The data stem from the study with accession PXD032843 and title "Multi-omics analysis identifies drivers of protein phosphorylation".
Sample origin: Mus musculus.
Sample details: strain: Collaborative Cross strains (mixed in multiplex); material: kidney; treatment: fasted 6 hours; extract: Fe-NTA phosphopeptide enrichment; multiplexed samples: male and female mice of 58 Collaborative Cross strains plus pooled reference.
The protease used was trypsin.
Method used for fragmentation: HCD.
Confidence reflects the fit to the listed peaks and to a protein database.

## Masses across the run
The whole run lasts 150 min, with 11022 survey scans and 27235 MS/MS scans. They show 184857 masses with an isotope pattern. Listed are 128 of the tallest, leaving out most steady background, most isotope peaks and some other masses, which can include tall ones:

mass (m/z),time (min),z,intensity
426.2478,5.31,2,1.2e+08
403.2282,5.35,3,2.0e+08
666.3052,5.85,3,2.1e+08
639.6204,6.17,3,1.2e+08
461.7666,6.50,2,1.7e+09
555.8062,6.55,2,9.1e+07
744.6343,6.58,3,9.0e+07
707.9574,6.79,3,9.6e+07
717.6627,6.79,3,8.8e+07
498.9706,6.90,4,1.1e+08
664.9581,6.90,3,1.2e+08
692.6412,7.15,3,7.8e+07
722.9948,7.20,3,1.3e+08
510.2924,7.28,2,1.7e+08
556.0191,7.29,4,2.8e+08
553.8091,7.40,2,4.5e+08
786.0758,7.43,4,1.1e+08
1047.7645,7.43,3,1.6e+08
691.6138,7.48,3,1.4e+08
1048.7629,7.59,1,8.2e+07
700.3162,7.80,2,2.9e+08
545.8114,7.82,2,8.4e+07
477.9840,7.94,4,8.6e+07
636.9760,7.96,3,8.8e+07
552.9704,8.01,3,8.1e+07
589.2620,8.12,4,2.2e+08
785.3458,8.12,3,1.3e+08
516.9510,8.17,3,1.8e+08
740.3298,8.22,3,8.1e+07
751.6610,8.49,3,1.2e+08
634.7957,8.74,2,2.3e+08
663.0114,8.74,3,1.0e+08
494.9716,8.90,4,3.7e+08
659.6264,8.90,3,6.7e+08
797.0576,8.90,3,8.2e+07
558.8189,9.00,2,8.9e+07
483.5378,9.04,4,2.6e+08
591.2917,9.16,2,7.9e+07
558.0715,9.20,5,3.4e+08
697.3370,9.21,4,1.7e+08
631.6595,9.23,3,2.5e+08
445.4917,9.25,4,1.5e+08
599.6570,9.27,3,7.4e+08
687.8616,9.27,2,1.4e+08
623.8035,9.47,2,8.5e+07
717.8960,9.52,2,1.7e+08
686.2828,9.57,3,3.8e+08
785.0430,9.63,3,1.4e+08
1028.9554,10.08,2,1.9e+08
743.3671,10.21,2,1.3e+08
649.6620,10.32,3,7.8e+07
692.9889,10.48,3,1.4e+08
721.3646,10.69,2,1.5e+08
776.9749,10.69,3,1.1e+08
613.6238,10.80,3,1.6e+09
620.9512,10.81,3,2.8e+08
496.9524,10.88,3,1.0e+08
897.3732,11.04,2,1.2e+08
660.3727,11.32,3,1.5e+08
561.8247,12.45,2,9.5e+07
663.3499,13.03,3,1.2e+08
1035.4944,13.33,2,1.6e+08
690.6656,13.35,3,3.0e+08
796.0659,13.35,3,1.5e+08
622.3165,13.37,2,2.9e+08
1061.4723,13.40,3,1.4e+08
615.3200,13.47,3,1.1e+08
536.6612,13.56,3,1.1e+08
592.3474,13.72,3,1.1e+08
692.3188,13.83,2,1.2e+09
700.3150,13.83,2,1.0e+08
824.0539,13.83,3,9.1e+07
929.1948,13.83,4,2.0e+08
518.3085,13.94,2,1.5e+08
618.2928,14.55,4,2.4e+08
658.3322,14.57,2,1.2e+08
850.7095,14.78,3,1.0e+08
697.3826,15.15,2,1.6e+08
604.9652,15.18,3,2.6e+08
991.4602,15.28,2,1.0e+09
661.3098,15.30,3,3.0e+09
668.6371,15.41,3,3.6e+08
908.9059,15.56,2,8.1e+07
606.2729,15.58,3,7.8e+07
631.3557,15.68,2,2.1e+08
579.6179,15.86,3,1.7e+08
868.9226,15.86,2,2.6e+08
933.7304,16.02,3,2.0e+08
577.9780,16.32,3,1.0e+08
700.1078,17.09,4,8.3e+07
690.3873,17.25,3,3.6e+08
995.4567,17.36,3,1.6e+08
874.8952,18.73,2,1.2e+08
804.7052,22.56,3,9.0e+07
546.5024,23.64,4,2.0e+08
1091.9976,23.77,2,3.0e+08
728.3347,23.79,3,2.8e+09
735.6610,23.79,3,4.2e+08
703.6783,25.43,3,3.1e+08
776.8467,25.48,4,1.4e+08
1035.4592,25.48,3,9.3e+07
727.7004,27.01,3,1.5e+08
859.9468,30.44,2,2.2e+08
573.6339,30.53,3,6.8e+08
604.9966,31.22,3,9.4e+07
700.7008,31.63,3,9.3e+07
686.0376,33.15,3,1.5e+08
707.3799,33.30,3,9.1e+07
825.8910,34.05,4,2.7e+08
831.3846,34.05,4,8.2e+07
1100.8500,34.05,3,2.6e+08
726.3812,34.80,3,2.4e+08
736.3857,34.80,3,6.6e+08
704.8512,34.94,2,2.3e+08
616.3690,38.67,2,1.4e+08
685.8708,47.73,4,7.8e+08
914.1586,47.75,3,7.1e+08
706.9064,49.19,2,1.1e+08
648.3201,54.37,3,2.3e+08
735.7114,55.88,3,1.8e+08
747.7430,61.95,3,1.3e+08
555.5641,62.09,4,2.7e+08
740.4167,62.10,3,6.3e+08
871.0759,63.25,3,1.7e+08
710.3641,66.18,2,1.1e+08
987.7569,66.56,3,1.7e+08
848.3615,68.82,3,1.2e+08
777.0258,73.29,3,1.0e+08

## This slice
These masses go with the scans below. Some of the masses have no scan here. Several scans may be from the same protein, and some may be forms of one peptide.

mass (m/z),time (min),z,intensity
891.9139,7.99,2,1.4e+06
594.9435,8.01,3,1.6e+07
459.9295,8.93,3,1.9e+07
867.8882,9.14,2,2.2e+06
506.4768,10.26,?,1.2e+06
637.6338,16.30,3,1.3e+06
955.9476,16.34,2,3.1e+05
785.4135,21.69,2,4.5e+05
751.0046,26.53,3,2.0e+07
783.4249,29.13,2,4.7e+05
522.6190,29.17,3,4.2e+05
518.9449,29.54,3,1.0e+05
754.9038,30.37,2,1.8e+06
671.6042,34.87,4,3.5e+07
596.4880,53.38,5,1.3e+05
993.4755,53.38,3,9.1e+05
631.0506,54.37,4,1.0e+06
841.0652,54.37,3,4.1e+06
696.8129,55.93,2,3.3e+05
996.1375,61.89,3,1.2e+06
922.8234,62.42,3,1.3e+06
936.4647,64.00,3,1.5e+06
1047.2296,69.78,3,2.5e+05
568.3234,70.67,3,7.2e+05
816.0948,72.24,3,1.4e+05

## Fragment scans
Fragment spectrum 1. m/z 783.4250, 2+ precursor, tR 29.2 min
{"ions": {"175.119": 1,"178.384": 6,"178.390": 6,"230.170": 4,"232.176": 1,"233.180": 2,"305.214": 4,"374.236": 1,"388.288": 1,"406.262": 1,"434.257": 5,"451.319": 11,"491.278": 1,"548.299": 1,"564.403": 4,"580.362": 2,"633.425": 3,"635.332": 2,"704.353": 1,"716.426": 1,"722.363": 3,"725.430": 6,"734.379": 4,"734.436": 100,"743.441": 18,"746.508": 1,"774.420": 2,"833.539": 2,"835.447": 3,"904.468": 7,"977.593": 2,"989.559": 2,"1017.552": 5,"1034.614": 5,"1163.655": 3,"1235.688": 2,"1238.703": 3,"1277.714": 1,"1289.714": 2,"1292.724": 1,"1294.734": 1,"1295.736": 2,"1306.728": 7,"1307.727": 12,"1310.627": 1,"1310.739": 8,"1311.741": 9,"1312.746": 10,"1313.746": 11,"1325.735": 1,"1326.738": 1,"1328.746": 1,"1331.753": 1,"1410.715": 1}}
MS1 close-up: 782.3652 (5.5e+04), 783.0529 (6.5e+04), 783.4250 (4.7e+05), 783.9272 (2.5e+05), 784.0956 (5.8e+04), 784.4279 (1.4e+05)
Peptide call: [+304.2071]-EGGSSLS[+79.9663]IK[+304.2071]
Certainty: 99%
Explained peaks:
cleaved tag: 305.214
a1: 406.262
b1: 434.257
y1: 451.319
b2: 491.278
b3: 548.299
y2: 564.403
y3-H3PO4: 633.425
b4: 635.332
b5-H2O: 704.353
b5: 722.363
precursor-H3PO4 2+: 734.436
y4-H3PO4: 746.508
precursor-H2O 2+: 774.420
y5-H3PO4: 833.539
b6: 835.447
b7-H3PO4: 904.468
y7-H3PO4: 977.593
b8-H3PO4: 1017.552
y8-H3PO4: 1034.614

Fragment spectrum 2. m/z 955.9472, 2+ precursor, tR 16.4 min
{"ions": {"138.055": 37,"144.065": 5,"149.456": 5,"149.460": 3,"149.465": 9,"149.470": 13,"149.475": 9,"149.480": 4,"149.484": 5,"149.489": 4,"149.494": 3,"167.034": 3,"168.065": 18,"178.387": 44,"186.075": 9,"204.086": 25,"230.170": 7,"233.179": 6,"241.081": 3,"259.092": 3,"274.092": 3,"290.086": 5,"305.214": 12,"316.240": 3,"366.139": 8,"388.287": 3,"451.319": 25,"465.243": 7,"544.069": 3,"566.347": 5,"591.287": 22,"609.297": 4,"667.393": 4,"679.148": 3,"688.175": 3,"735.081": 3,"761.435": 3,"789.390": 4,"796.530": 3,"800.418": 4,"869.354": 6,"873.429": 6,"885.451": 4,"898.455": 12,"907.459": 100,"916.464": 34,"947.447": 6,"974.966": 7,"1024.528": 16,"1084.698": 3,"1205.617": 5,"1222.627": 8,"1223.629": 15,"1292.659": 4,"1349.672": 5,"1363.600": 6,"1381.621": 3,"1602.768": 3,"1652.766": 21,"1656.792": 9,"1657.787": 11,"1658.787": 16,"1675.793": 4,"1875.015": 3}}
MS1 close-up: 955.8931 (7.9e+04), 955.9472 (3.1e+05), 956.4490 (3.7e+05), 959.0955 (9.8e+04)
Peptide call: [+304.2071]-C[+57.0215]GS[+79.9663]PTPMETDK[+304.2071]
Certainty: 98%
Explained peaks:
cleaved tag: 305.214
y1: 451.319
b1: 465.243
y2: 566.347
b3-H3PO4: 591.287
y3: 667.393
b5-H3PO4: 789.390
b5-H2O: 869.354
y6: 1024.528
y8: 1222.627

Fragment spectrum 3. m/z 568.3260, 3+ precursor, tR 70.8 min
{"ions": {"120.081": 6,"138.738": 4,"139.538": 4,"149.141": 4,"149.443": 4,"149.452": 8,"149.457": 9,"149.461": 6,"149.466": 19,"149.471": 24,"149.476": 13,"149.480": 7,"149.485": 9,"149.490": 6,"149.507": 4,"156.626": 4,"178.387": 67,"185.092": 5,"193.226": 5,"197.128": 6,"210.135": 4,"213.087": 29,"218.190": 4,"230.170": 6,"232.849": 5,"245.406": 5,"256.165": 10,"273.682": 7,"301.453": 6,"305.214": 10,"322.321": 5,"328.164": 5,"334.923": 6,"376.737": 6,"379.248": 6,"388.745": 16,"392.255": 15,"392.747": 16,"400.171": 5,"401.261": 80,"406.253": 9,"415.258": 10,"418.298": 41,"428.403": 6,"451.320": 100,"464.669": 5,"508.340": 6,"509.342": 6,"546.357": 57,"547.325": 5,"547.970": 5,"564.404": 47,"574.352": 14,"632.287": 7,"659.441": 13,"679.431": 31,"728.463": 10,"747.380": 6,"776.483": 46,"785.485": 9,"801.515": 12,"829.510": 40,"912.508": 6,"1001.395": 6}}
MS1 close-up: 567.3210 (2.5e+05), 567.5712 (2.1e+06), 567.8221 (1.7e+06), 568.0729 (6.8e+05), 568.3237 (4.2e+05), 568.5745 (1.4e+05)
Peptide call: [+304.2071]-LQIS[+79.9663]TPDIK[+304.2071]
Certainty: 70%
Alternatives: [+304.2071]-LQIST[+79.9663]PDIK[+304.2071], probability 30%
The fragments leave the site open.
Explained peaks for the first candidate:
PD-CO internal: 185.092
PD internal: 213.087
cleaved tag: 305.214
y4 2+: 388.745
b1: 418.298
y1: 451.320
b2: 546.357
y2: 564.404
b3: 659.441
y3: 679.431
b4-H3PO4: 728.463
y4: 776.483
b5-H3PO4: 829.510

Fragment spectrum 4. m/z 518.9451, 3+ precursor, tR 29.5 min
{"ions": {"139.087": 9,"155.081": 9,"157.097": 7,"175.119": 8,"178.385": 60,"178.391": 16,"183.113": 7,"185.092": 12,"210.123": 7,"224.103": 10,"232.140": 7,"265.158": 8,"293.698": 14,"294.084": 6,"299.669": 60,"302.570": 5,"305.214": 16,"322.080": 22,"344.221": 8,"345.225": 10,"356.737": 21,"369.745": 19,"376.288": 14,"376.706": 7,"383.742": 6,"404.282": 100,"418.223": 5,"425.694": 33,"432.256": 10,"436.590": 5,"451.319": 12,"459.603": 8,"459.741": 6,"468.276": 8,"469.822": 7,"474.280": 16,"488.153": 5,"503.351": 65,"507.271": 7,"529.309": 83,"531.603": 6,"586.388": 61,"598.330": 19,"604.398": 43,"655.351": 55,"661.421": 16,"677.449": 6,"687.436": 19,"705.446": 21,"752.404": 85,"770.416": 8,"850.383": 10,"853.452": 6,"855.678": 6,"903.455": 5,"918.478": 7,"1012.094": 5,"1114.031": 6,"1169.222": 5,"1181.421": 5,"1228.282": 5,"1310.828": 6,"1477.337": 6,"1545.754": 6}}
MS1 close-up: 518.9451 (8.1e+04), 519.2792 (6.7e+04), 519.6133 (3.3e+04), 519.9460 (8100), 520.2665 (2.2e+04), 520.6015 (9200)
Peptide call: [+304.2071]-LSLSPPQT[+79.9663]TAR
Certainty: 35%
Alternatives: [+304.2071]-LSLSPPQTT[+79.9663]AR, probability 20%; none of these, probability 45%
The fragments leave the site open.
Explained peaks for the first candidate:
y1: 175.119
cleaved tag: 305.214
y7-H3PO4 2+: 376.706
y7 2+: 425.694
y6-H3PO4: 655.351
a4: 677.449
b4-H2O: 687.436
b4: 705.446
y7-H3PO4: 752.404
y7: 850.383

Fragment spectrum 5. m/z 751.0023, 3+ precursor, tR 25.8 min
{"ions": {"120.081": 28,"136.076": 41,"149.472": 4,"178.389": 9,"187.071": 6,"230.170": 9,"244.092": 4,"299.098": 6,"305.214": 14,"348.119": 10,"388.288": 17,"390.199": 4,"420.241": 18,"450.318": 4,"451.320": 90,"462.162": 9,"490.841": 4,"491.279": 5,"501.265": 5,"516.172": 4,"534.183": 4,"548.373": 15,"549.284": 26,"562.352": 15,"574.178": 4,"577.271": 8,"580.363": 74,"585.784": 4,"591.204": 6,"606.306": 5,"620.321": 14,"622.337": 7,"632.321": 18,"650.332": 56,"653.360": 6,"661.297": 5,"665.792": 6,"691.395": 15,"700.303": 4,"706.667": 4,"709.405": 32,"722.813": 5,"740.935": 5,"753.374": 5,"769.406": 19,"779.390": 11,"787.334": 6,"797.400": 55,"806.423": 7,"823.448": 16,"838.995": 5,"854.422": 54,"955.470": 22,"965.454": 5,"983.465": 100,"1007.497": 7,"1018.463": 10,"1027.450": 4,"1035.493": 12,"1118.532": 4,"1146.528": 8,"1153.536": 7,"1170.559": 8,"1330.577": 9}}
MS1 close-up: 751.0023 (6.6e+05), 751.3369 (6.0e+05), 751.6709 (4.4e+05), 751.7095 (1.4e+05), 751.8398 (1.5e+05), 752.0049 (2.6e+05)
Peptide call: [+304.2071]-DETFGEYS[+79.9663]DNEEK[+304.2071]
Certainty: 99%
Explained peaks:
immonium F: 120.081
immonium Y: 136.076
GE internal: 187.071
NE internal: 244.092
cleaved tag: 305.214
b1: 420.241
y1: 451.320
b2: 549.284
y2-H2O: 562.352
y2: 580.363
y7-H3PO4 2+: 585.784
a3: 622.337
b3-H2O: 632.321
b3: 650.332
y3-H2O: 691.395
y3: 709.405
a4: 769.406
b4-H2O: 779.390
b4: 797.400
y4-NH3: 806.423
y4: 823.448
b5: 854.422
a6: 955.470
b6-H2O: 965.454
b6: 983.465
y6-H3PO4: 1007.497
a7: 1118.532
b7: 1146.528
y7-H3PO4: 1170.559
b9-H3PO4: 1330.577

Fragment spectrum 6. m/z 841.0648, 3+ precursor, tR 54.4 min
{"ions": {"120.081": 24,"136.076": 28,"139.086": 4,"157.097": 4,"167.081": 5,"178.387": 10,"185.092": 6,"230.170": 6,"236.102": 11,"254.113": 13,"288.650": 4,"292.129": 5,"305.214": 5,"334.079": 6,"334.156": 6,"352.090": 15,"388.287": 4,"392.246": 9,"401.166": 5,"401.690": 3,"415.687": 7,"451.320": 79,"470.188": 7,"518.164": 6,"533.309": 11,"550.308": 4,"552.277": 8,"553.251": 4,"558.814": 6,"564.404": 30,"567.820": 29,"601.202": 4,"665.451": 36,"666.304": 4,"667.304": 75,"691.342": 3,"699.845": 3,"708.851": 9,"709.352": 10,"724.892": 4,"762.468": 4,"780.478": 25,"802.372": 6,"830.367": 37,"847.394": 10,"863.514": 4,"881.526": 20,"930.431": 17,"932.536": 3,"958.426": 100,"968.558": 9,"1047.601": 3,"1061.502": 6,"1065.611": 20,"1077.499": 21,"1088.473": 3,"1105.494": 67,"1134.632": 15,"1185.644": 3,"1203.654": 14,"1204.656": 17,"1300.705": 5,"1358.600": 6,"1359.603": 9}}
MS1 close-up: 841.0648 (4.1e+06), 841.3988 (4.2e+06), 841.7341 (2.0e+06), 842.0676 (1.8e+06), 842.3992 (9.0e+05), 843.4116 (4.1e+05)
Peptide call: [+304.2071]-SC[+57.0215]DYQFPSS[+79.9663]PSTDTLK[+304.2071]
Certainty: 95%
Explained peaks:
immonium F: 120.081
immonium Y: 136.076
PS-CO internal: 157.097
PS-H2O internal: 167.081
PS internal: 185.092
YQ internal: 292.129
cleaved tag: 305.214
PSS[+79.9663]-H2O internal: 334.079
PSS[+79.9663] internal: 352.090
b1: 392.246
PSTD internal: 401.166
y1: 451.320
y7 2+: 533.309
b2: 552.277
y2: 564.404
y8-H3PO4 2+: 567.820
y3: 665.451
b3: 667.304
y10-H2O 2+: 699.845
y10 2+: 708.851
y10 2+ 13C: 709.352
y4-H2O: 762.468
y4: 780.478
a4: 802.372
b4: 830.367
y5-H2O: 863.514
y5: 881.526
a5: 930.431
b5: 958.426
y6: 968.558
y7-H2O: 1047.601
y7: 1065.611
a6: 1077.499
b6-NH3: 1088.473
b6: 1105.494
y8-H3PO4: 1134.632
b9-H3PO4: 1358.600
b9-H3PO4 13C: 1359.603

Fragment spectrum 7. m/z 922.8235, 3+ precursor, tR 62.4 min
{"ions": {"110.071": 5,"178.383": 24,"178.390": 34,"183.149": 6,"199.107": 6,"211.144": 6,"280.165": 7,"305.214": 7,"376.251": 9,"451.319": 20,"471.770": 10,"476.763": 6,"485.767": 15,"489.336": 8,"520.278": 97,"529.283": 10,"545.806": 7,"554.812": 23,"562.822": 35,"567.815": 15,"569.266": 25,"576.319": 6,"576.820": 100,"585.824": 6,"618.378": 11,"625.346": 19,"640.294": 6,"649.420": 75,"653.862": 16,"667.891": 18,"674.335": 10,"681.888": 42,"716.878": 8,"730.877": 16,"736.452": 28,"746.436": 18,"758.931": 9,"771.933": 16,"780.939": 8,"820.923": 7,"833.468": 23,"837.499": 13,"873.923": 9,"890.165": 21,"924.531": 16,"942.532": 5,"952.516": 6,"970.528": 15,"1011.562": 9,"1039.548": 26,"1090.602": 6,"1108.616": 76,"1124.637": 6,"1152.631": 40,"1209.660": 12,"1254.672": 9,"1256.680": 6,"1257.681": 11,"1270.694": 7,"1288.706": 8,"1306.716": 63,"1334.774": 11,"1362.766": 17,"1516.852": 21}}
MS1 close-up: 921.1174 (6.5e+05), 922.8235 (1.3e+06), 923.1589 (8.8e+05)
Peptide call: [+304.2071]-ALEQSHS[+79.9663]LPLPTPSSTSPTK[+304.2071]
Certainty: 98%
Explained peaks:
immonium H: 110.071
LP-CO internal: 183.149
PT internal: 199.107
LP internal: 211.144
cleaved tag: 305.214
b1: 376.251
y1: 451.319
b6-H2O 2+: 476.763
b6 2+: 485.767
b2: 489.336
b7-H3PO4 2+: 520.278
y8-H2O 2+: 545.806
y8 2+: 554.812
b7 2+: 569.266
b8-H3PO4 2+: 576.820
b3: 618.378
b9-H3PO4 2+: 625.346
y3: 649.420
y10 2+: 653.862
b9 2+: 674.335
b10-H3PO4 2+: 681.888
b10 2+: 730.877
y4: 736.452
b4: 746.436
y12 2+: 758.931
b12-H3PO4 2+: 780.939
b12-H2O 2+: 820.923
b5: 833.468
y5: 837.499
precursor-H3PO4 3+: 890.165
y6: 924.531
a6: 942.532
b6-H2O: 952.516
b6: 970.528
y7: 1011.562
b7-H3PO4: 1039.548
y8-H2O: 1090.602
y8: 1108.616
b8-H3PO4: 1152.631
y9: 1209.660
y10-H2O: 1288.706
y10: 1306.716
b10-H3PO4: 1362.766
y12: 1516.852

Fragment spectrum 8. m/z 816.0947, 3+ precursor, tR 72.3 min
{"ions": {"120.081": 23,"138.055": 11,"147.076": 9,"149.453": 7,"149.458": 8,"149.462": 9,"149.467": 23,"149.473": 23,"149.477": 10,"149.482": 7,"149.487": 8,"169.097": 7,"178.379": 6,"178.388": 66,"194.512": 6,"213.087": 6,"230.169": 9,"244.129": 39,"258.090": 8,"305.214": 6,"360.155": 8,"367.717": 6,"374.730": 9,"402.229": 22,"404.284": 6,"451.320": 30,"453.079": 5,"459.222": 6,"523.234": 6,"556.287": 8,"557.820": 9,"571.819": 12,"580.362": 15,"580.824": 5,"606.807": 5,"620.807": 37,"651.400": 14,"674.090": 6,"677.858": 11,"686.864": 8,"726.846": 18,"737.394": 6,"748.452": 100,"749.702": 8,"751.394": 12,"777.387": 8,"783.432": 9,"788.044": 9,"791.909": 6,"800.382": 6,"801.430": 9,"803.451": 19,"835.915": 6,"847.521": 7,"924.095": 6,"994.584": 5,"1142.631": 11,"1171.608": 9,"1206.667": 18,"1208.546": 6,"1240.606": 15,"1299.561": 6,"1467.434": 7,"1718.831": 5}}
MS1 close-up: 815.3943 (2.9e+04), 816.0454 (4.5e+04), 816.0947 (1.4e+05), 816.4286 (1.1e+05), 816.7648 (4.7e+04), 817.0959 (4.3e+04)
Peptide call: [+304.2071]-LRC[+57.0215]S[+79.9663]PLEPDFVPAEK[+304.2071]
Certainty: 99%
Explained peaks:
immonium F: 120.081
PA internal: 169.097
PD internal: 213.087
cleaved tag: 305.214
PDF internal: 360.155
b3 2+: 367.717
y4 2+: 374.730
b4-H3PO4 2+: 402.229
y1: 451.320
PDFV internal: 459.222
b6 2+: 556.287
b7-H3PO4 2+: 571.819
y2: 580.362
b7 2+: 620.807
y3: 651.400
b9-H3PO4 2+: 677.858
b9 2+: 726.846
y4: 748.452
b10-H3PO4 2+: 751.394
precursor-H3PO4 3+: 783.432
b10 2+: 800.382
b4-H3PO4: 803.451
y5: 847.521
y6: 994.584
b7-H3PO4: 1142.631
y8: 1206.667
b7: 1240.606

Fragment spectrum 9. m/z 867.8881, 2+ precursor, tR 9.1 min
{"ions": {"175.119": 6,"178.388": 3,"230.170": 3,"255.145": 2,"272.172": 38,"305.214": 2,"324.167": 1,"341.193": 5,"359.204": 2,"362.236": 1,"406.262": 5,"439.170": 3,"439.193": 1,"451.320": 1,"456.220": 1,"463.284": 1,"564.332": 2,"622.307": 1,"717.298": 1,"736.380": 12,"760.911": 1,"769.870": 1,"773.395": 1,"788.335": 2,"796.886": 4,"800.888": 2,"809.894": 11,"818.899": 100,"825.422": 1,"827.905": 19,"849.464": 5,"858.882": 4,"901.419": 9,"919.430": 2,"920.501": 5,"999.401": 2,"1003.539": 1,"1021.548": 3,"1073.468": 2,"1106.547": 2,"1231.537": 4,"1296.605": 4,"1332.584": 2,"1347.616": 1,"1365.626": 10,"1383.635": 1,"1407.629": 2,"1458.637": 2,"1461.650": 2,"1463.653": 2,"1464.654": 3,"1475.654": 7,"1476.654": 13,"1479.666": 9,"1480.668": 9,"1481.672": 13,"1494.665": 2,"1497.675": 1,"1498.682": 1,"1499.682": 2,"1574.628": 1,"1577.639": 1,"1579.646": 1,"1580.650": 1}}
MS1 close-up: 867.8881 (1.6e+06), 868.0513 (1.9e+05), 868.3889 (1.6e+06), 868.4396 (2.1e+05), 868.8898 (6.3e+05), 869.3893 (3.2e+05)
Peptide call: [+304.2071]-TGTGDIATC[+57.0215]DS[+79.9663]PR
Certainty: 99%
Explained peaks:
y1: 175.119
y2-NH3: 255.145
y2: 272.172
cleaved tag: 305.214
y3-H3PO4: 341.193
b1: 406.262
y3: 439.170
y4-H3PO4: 456.220
b2: 463.284
b3: 564.332
y6-H3PO4: 717.298
b5: 736.380
y7-H3PO4: 788.335
precursor-H3PO4 2+: 818.899
b6: 849.464
precursor-H2O 2+: 858.882
y8-H3PO4: 901.419
b7: 920.501
y8: 999.401
b8-H2O: 1003.539
b8: 1021.548
y10-H3PO4: 1073.468
y12-H3PO4: 1231.537
b10: 1296.605
b11-H3PO4: 1365.626

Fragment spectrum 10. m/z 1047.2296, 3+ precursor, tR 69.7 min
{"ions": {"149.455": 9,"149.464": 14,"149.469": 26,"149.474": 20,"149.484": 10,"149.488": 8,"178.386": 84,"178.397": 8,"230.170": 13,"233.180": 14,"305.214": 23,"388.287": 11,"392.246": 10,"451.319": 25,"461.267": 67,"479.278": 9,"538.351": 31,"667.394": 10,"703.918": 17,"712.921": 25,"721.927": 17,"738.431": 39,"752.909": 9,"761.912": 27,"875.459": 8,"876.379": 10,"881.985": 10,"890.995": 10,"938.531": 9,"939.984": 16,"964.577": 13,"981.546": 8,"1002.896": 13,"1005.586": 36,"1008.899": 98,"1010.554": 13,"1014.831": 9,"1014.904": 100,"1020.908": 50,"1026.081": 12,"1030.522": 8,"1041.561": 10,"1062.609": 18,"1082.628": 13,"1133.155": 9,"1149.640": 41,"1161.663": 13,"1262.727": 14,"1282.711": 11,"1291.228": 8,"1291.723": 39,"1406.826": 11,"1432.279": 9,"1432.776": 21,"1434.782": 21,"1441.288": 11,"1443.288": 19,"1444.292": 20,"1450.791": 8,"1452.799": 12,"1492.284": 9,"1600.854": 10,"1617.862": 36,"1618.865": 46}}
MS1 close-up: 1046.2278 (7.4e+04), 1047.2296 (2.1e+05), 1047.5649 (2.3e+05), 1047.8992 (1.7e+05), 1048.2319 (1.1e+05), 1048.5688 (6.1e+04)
Peptide call: [+304.2071]-SS[+79.9663]PYGTLK[+304.2071]PEEISGPGLAESK[+304.2071]
Certainty: 85%
Alternatives: [+304.2071]-SSPY[+79.9663]GTLK[+304.2071]PEEISGPGLAESK[+304.2071], probability 5%
The fragments leave the site open.
Explained peaks for the first candidate:
cleaved tag: 305.214
b1: 392.246
y1: 451.319
b2-H3PO4: 461.267
y2: 538.351
y3: 667.394
b8-H3PO4 2+: 712.921
y4: 738.431
b8-H2O 2+: 752.909
b8 2+: 761.912
b5: 876.379
PYGTLK[+304.2071] internal: 964.577
y7: 1005.586
b13-H2O 2+: 1030.522
precursor-NH3 3+: 1041.561
y8: 1062.609
y9: 1149.640
y10: 1262.727
y19-NH3 2+: 1282.711
y19 2+: 1291.228
y13: 1617.862
y13 13C: 1618.865

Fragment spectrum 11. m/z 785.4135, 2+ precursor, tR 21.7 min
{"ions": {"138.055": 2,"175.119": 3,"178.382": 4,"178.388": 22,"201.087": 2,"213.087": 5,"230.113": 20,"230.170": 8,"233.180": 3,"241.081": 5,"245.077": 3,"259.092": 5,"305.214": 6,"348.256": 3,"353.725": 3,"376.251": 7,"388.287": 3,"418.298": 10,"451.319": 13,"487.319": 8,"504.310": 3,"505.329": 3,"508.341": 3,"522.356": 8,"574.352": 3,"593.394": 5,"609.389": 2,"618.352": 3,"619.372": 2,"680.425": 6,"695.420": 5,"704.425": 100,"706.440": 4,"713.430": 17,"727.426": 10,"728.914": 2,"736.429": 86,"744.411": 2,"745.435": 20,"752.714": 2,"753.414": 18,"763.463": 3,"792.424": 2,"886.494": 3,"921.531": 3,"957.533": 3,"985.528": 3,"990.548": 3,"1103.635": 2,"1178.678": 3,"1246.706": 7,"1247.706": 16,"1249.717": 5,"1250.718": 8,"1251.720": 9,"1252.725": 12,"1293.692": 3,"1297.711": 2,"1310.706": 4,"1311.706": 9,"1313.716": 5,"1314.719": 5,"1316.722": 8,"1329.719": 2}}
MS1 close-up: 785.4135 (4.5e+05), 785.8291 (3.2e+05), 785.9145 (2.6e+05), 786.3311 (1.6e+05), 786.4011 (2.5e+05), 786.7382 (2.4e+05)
Peptide call: [+304.2071]-LS[+79.9663]SAM[+15.9949]SAAK[+304.2071]
Certainty: 80%
Alternatives: [+304.2071]-LSS[+79.9663]AM[+15.9949]SAAK[+304.2071], probability 20%
The fragments leave the site open.
Explained peaks for the first candidate:
SAA internal: 230.113
cleaved tag: 305.214
b1: 418.298
y1: 451.319
b2-H3PO4: 487.319
y2-NH3: 505.329
y2: 522.356
b3-H3PO4: 574.352
y3: 593.394
y4: 680.425
precursor-H3PO4 2+: 736.429
precursor-CH4SO 2+: 753.414
y5-CH4SO: 763.463
b5-H3PO4: 792.424
y7-CH4SO: 921.531
y7: 985.528

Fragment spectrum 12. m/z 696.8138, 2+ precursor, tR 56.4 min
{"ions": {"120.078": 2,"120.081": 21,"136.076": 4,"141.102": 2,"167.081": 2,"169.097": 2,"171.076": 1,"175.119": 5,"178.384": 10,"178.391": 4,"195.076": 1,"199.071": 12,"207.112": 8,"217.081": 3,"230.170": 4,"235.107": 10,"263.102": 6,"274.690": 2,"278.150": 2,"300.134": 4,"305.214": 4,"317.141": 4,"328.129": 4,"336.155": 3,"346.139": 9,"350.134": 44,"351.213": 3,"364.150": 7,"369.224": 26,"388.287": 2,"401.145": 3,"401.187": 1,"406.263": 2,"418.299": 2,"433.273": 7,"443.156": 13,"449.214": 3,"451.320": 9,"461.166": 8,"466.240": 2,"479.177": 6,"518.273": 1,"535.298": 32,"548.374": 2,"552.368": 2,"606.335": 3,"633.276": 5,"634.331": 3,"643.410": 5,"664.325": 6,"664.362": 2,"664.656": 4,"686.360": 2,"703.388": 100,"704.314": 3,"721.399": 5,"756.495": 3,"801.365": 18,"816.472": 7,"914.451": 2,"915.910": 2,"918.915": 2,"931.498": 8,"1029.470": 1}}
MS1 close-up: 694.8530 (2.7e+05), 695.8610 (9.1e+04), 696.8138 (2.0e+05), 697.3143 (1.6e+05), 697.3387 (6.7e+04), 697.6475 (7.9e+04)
Peptide call: [+42.0106]-SSFDLPAPS[+79.9663]PPR
Certainty: 99%
Explained peaks:
immonium F: 120.081
PA-CO internal: 141.102
PA internal: 169.097
y1: 175.119
b2-H2O: 199.071
SF-CO internal: 207.112
b2: 217.081
SF internal: 235.107
FD internal: 263.102
a3: 336.155
b3-H2O: 346.139
SFD internal: 350.134
y3-H2O: 351.213
b3: 364.150
y3: 369.224
y7 2+: 401.187
y8-NH3 2+: 449.214
b4-H2O: 461.166
b4: 479.177
y5-H3PO4: 535.298
y6-H3PO4: 606.335
y5: 633.276
y7-H3PO4: 703.388
y6: 704.314
y7: 801.365
y8-H3PO4: 816.472
y8: 914.451
y9-H3PO4: 931.498
y9: 1029.470

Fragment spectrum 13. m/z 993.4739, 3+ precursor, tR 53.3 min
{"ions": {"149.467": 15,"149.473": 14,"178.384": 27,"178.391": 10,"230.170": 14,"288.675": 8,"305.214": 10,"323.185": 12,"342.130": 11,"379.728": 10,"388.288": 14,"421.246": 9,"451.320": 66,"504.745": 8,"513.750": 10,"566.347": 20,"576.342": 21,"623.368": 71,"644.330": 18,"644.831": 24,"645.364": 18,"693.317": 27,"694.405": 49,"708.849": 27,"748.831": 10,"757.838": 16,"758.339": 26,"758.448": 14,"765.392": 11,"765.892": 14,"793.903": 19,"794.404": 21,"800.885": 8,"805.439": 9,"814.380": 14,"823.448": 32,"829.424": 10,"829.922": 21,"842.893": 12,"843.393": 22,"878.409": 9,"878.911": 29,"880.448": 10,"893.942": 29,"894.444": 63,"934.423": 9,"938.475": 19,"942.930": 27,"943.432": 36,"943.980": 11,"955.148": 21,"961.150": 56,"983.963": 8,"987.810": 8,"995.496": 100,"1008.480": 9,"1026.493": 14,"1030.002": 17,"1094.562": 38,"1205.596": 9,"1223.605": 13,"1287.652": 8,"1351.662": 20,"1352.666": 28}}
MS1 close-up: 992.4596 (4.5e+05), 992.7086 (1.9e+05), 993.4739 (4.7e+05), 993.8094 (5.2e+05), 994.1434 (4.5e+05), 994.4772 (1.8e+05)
Peptide call: [+304.2071]-RDS[+79.9663]LTSPEDELGAEVGDEAGDK[+304.2071]
Certainty: 95%
Explained peaks:
b2 2+: 288.675
cleaved tag: 305.214
b3-H3PO4 2+: 323.185
PED internal: 342.130
b4-H3PO4 2+: 379.728
y1: 451.320
b6-H2O 2+: 513.750
y2: 566.347
b2: 576.342
y3: 623.368
b9-H3PO4 2+: 644.330
b9-H3PO4 2+ 13C: 644.831
b3-H3PO4: 645.364
b9 2+: 693.317
y4: 694.405
b10-H3PO4 2+: 708.849
b10-H2O 2+: 748.831
b10 2+: 757.838
b10 2+ 13C: 758.339
b4-H3PO4: 758.448
b11-H3PO4 2+: 765.392
b11-H3PO4 2+ 13C: 765.892
b12-H3PO4 2+: 793.903
b12-H3PO4 2+ 13C: 794.404
y5-H2O: 805.439
b11 2+: 814.380
y5: 823.448
b13-H3PO4 2+: 829.424
b12 2+: 842.893
b12 2+ 13C: 843.393
b13 2+: 878.409
b14-H3PO4 2+: 893.942
b14-NH3 2+: 934.423
y6: 938.475
b14 2+: 942.930
b14 2+ 13C: 943.432
y7: 995.496
b6-H2O: 1026.493
y8: 1094.562
y9-H2O: 1205.596
y9: 1223.605
b9-H3PO4: 1287.652
y11: 1351.662
y11 13C: 1352.666

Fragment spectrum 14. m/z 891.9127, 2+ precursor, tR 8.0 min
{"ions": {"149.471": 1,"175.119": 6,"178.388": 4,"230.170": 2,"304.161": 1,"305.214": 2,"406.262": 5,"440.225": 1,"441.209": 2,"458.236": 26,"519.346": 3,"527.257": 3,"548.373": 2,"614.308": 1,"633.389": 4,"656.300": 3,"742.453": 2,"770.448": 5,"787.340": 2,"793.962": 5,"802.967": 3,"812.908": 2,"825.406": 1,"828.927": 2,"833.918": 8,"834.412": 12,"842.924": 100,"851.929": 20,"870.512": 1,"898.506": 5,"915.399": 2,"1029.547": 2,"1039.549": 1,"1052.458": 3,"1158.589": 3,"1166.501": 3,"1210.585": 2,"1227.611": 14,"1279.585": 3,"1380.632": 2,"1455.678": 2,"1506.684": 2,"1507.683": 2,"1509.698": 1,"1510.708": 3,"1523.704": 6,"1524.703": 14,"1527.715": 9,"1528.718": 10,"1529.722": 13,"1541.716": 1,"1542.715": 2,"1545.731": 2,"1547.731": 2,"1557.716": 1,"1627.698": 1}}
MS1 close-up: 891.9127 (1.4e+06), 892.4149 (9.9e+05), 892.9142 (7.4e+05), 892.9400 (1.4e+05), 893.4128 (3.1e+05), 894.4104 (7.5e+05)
Peptide call: [+304.2071]-TINHQMES[+79.9663]PGER
Certainty: 99%
Explained peaks:
y1: 175.119
y2: 304.161
cleaved tag: 305.214
b1: 406.262
y4-H2O: 440.225
y4-NH3: 441.209
y4: 458.236
b2: 519.346
y5-H3PO4: 527.257
b8-H3PO4 2+: 614.308
b3: 633.389
y6-H3PO4: 656.300
a4: 742.453
b4: 770.448
y7-H3PO4: 787.340
precursor-H3PO4 2+: 842.924
a5: 870.512
b5: 898.506
y8-H3PO4: 915.399
b6: 1029.547
y9-H3PO4: 1052.458
b7: 1158.589
y10-H3PO4: 1166.501
b8-H3PO4: 1227.611
y11-H3PO4: 1279.585

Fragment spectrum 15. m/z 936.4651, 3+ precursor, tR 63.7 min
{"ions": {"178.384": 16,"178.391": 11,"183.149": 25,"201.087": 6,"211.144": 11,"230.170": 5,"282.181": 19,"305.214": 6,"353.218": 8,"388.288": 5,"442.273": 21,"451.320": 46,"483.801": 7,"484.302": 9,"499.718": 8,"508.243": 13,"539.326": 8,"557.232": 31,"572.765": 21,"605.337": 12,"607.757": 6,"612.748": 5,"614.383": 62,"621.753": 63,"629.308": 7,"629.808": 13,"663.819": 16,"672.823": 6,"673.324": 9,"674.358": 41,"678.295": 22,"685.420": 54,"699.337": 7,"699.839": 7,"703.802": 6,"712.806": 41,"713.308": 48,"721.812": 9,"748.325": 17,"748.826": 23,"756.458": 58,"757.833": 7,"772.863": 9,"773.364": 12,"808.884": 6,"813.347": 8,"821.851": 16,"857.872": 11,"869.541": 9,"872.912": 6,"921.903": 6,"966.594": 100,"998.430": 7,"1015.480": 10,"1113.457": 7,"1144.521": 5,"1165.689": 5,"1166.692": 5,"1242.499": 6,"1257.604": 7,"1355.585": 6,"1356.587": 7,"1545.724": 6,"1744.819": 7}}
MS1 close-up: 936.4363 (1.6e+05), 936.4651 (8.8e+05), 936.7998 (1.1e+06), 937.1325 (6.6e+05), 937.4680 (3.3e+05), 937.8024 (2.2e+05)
Peptide call: [+304.2071]-HYS[+79.9663]PEDELSAEAQPIAAYK[+304.2071]
Certainty: 99%
Explained peaks:
PI-CO internal: 183.149
AE internal: 201.087
PI internal: 211.144
PIA internal: 282.181
cleaved tag: 305.214
PIAA internal: 353.218
b1: 442.273
y1: 451.320
y6 2+: 483.801
b5 2+: 499.718
b6-H3PO4 2+: 508.243
b6 2+: 557.232
b7-H3PO4 2+: 572.765
b2: 605.337
b7-H2O 2+: 612.748
y2: 614.383
b7 2+: 621.753
b8-H3PO4 2+: 629.308
b9-H3PO4 2+: 672.823
b9-H3PO4 2+ 13C: 673.324
b3-H3PO4: 674.358
b8 2+: 678.295
y3: 685.420
b9-H2O 2+: 712.806
b9-H2O 2+ 13C: 713.308
b9 2+: 721.812
b10-H2O 2+: 748.325
b10-H2O 2+ 13C: 748.826
y4: 756.458
b11-H3PO4 2+: 772.863
b11-H3PO4 2+ 13C: 773.364
b11 2+: 821.851
y5: 869.541
y6: 966.594
b5: 998.430
b6-H3PO4: 1015.480
b6: 1113.457
b7-H3PO4: 1144.521
y8: 1165.689
y8 13C: 1166.692
b7: 1242.499
b8-H3PO4: 1257.604
b8: 1355.585
b8 13C: 1356.587

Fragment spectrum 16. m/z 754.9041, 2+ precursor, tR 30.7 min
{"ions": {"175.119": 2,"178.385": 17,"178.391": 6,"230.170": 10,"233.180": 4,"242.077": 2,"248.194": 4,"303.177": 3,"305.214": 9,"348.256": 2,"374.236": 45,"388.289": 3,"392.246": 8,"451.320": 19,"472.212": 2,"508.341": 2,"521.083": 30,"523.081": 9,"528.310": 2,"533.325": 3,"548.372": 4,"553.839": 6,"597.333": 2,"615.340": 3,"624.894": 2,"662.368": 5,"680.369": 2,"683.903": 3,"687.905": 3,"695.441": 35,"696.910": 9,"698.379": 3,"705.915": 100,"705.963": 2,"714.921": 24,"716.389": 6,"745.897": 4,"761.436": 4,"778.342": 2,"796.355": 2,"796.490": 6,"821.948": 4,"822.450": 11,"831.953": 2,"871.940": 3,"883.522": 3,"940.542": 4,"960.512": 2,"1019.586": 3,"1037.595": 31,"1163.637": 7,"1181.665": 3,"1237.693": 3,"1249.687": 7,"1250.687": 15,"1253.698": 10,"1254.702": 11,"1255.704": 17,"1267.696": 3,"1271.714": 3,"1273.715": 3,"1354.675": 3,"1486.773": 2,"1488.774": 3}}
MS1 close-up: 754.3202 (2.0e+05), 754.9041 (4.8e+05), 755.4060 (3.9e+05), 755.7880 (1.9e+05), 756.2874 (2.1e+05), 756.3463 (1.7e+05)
Peptide call: [+304.2071]-S[+79.9663]PGSTPFK[+304.2071]
Certainty: 99%
Explained peaks:
cleaved tag: 305.214
y1: 451.320
b1: 472.212
b3-H3PO4: 528.310
b4-H3PO4: 615.340
y3: 695.441
precursor-H3PO4 2+: 705.915
b5-H3PO4: 716.389
precursor-H2O 2+: 745.897
b5-H2O: 796.355
y4: 796.490
y5: 883.522
y6: 940.542
b7-H3PO4: 960.512
y7-H2O: 1019.586
y7: 1037.595

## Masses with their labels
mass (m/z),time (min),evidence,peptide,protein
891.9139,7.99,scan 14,[+304.2071]-TINHQMES[+79.9663]PGER,Limch1
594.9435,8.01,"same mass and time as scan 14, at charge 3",[+304.2071]-TINHQMES[+79.9663]PGER,Limch1
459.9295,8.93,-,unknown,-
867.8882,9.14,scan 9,[+304.2071]-TGTGDIATC[+57.0215]DS[+79.9663]PR,Arhgef12
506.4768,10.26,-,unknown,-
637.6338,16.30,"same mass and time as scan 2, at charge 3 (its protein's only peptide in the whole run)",[+304.2071]-C[+57.0215]GS[+79.9663]PTPMETDK[+304.2071],Itpkb (rests on one peptide)
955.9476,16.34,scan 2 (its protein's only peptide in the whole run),[+304.2071]-C[+57.0215]GS[+79.9663]PTPMETDK[+304.2071],Itpkb (rests on one peptide)
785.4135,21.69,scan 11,[+304.2071]-LS[+79.9663]SAM[+15.9949]SAAK[+304.2071] (site uncertain),Mdh1
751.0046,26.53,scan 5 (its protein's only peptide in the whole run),[+304.2071]-DETFGEYS[+79.9663]DNEEK[+304.2071],L1cam (rests on one peptide)
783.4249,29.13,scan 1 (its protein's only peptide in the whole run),[+304.2071]-EGGSSLS[+79.9663]IK[+304.2071],Insr (rests on one peptide)
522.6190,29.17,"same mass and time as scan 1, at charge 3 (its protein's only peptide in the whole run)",[+304.2071]-EGGSSLS[+79.9663]IK[+304.2071],Insr (rests on one peptide)
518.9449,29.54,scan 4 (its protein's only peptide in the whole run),[+304.2071]-LSLSPPQT[+79.9663]TAR (only a guess),"Ifi208, if the peptide is right (rests on one peptide)"
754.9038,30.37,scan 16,[+304.2071]-S[+79.9663]PGSTPFK[+304.2071],Limch1
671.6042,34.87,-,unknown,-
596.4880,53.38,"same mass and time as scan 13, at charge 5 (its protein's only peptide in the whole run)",[+304.2071]-RDS[+79.9663]LTSPEDELGAEVGDEAGDK[+304.2071],Fam171a2 (rests on one peptide)
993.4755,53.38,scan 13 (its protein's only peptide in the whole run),[+304.2071]-RDS[+79.9663]LTSPEDELGAEVGDEAGDK[+304.2071],Fam171a2 (rests on one peptide)
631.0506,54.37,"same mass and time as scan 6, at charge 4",[+304.2071]-SC[+57.0215]DYQFPSS[+79.9663]PSTDTLK[+304.2071],Tasor
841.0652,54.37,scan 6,[+304.2071]-SC[+57.0215]DYQFPSS[+79.9663]PSTDTLK[+304.2071],Tasor
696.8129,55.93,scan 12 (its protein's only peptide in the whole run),[+42.0106]-SSFDLPAPS[+79.9663]PPR,Foxi1 (rests on one peptide)
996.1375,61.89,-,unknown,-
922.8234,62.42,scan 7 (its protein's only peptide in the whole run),[+304.2071]-ALEQSHS[+79.9663]LPLPTPSSTSPTK[+304.2071],Mcf2l (rests on one peptide)
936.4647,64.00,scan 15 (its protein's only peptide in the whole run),[+304.2071]-HYS[+79.9663]PEDELSAEAQPIAAYK[+304.2071],Aak1 (rests on one peptide)
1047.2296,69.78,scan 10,[+304.2071]-SS[+79.9663]PYGTLK[+304.2071]PEEISGPGLAESK[+304.2071] (site uncertain),Prrc2b
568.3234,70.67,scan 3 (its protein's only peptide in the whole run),[+304.2071]-LQIS[+79.9663]TPDIK[+304.2071] (site uncertain),Irf6 (rests on one peptide)
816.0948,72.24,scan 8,[+304.2071]-LRC[+57.0215]S[+79.9663]PLEPDFVPAEK[+304.2071],Prrc2b

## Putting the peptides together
- Scans 8 and 10: 2 peptides of Proline-rich coiled-coil 2B (Prrc2b, F8WHT3). These scans cover residues 867-881 and 1692-1712 of its 2230 residues.
- Scans 14 and 16: 2 peptides of LIM and calponin homology domains-containing protein 1 (Limch1, Q3UH68). These scans cover residues 757-764 and 966-977 of its 1057 residues.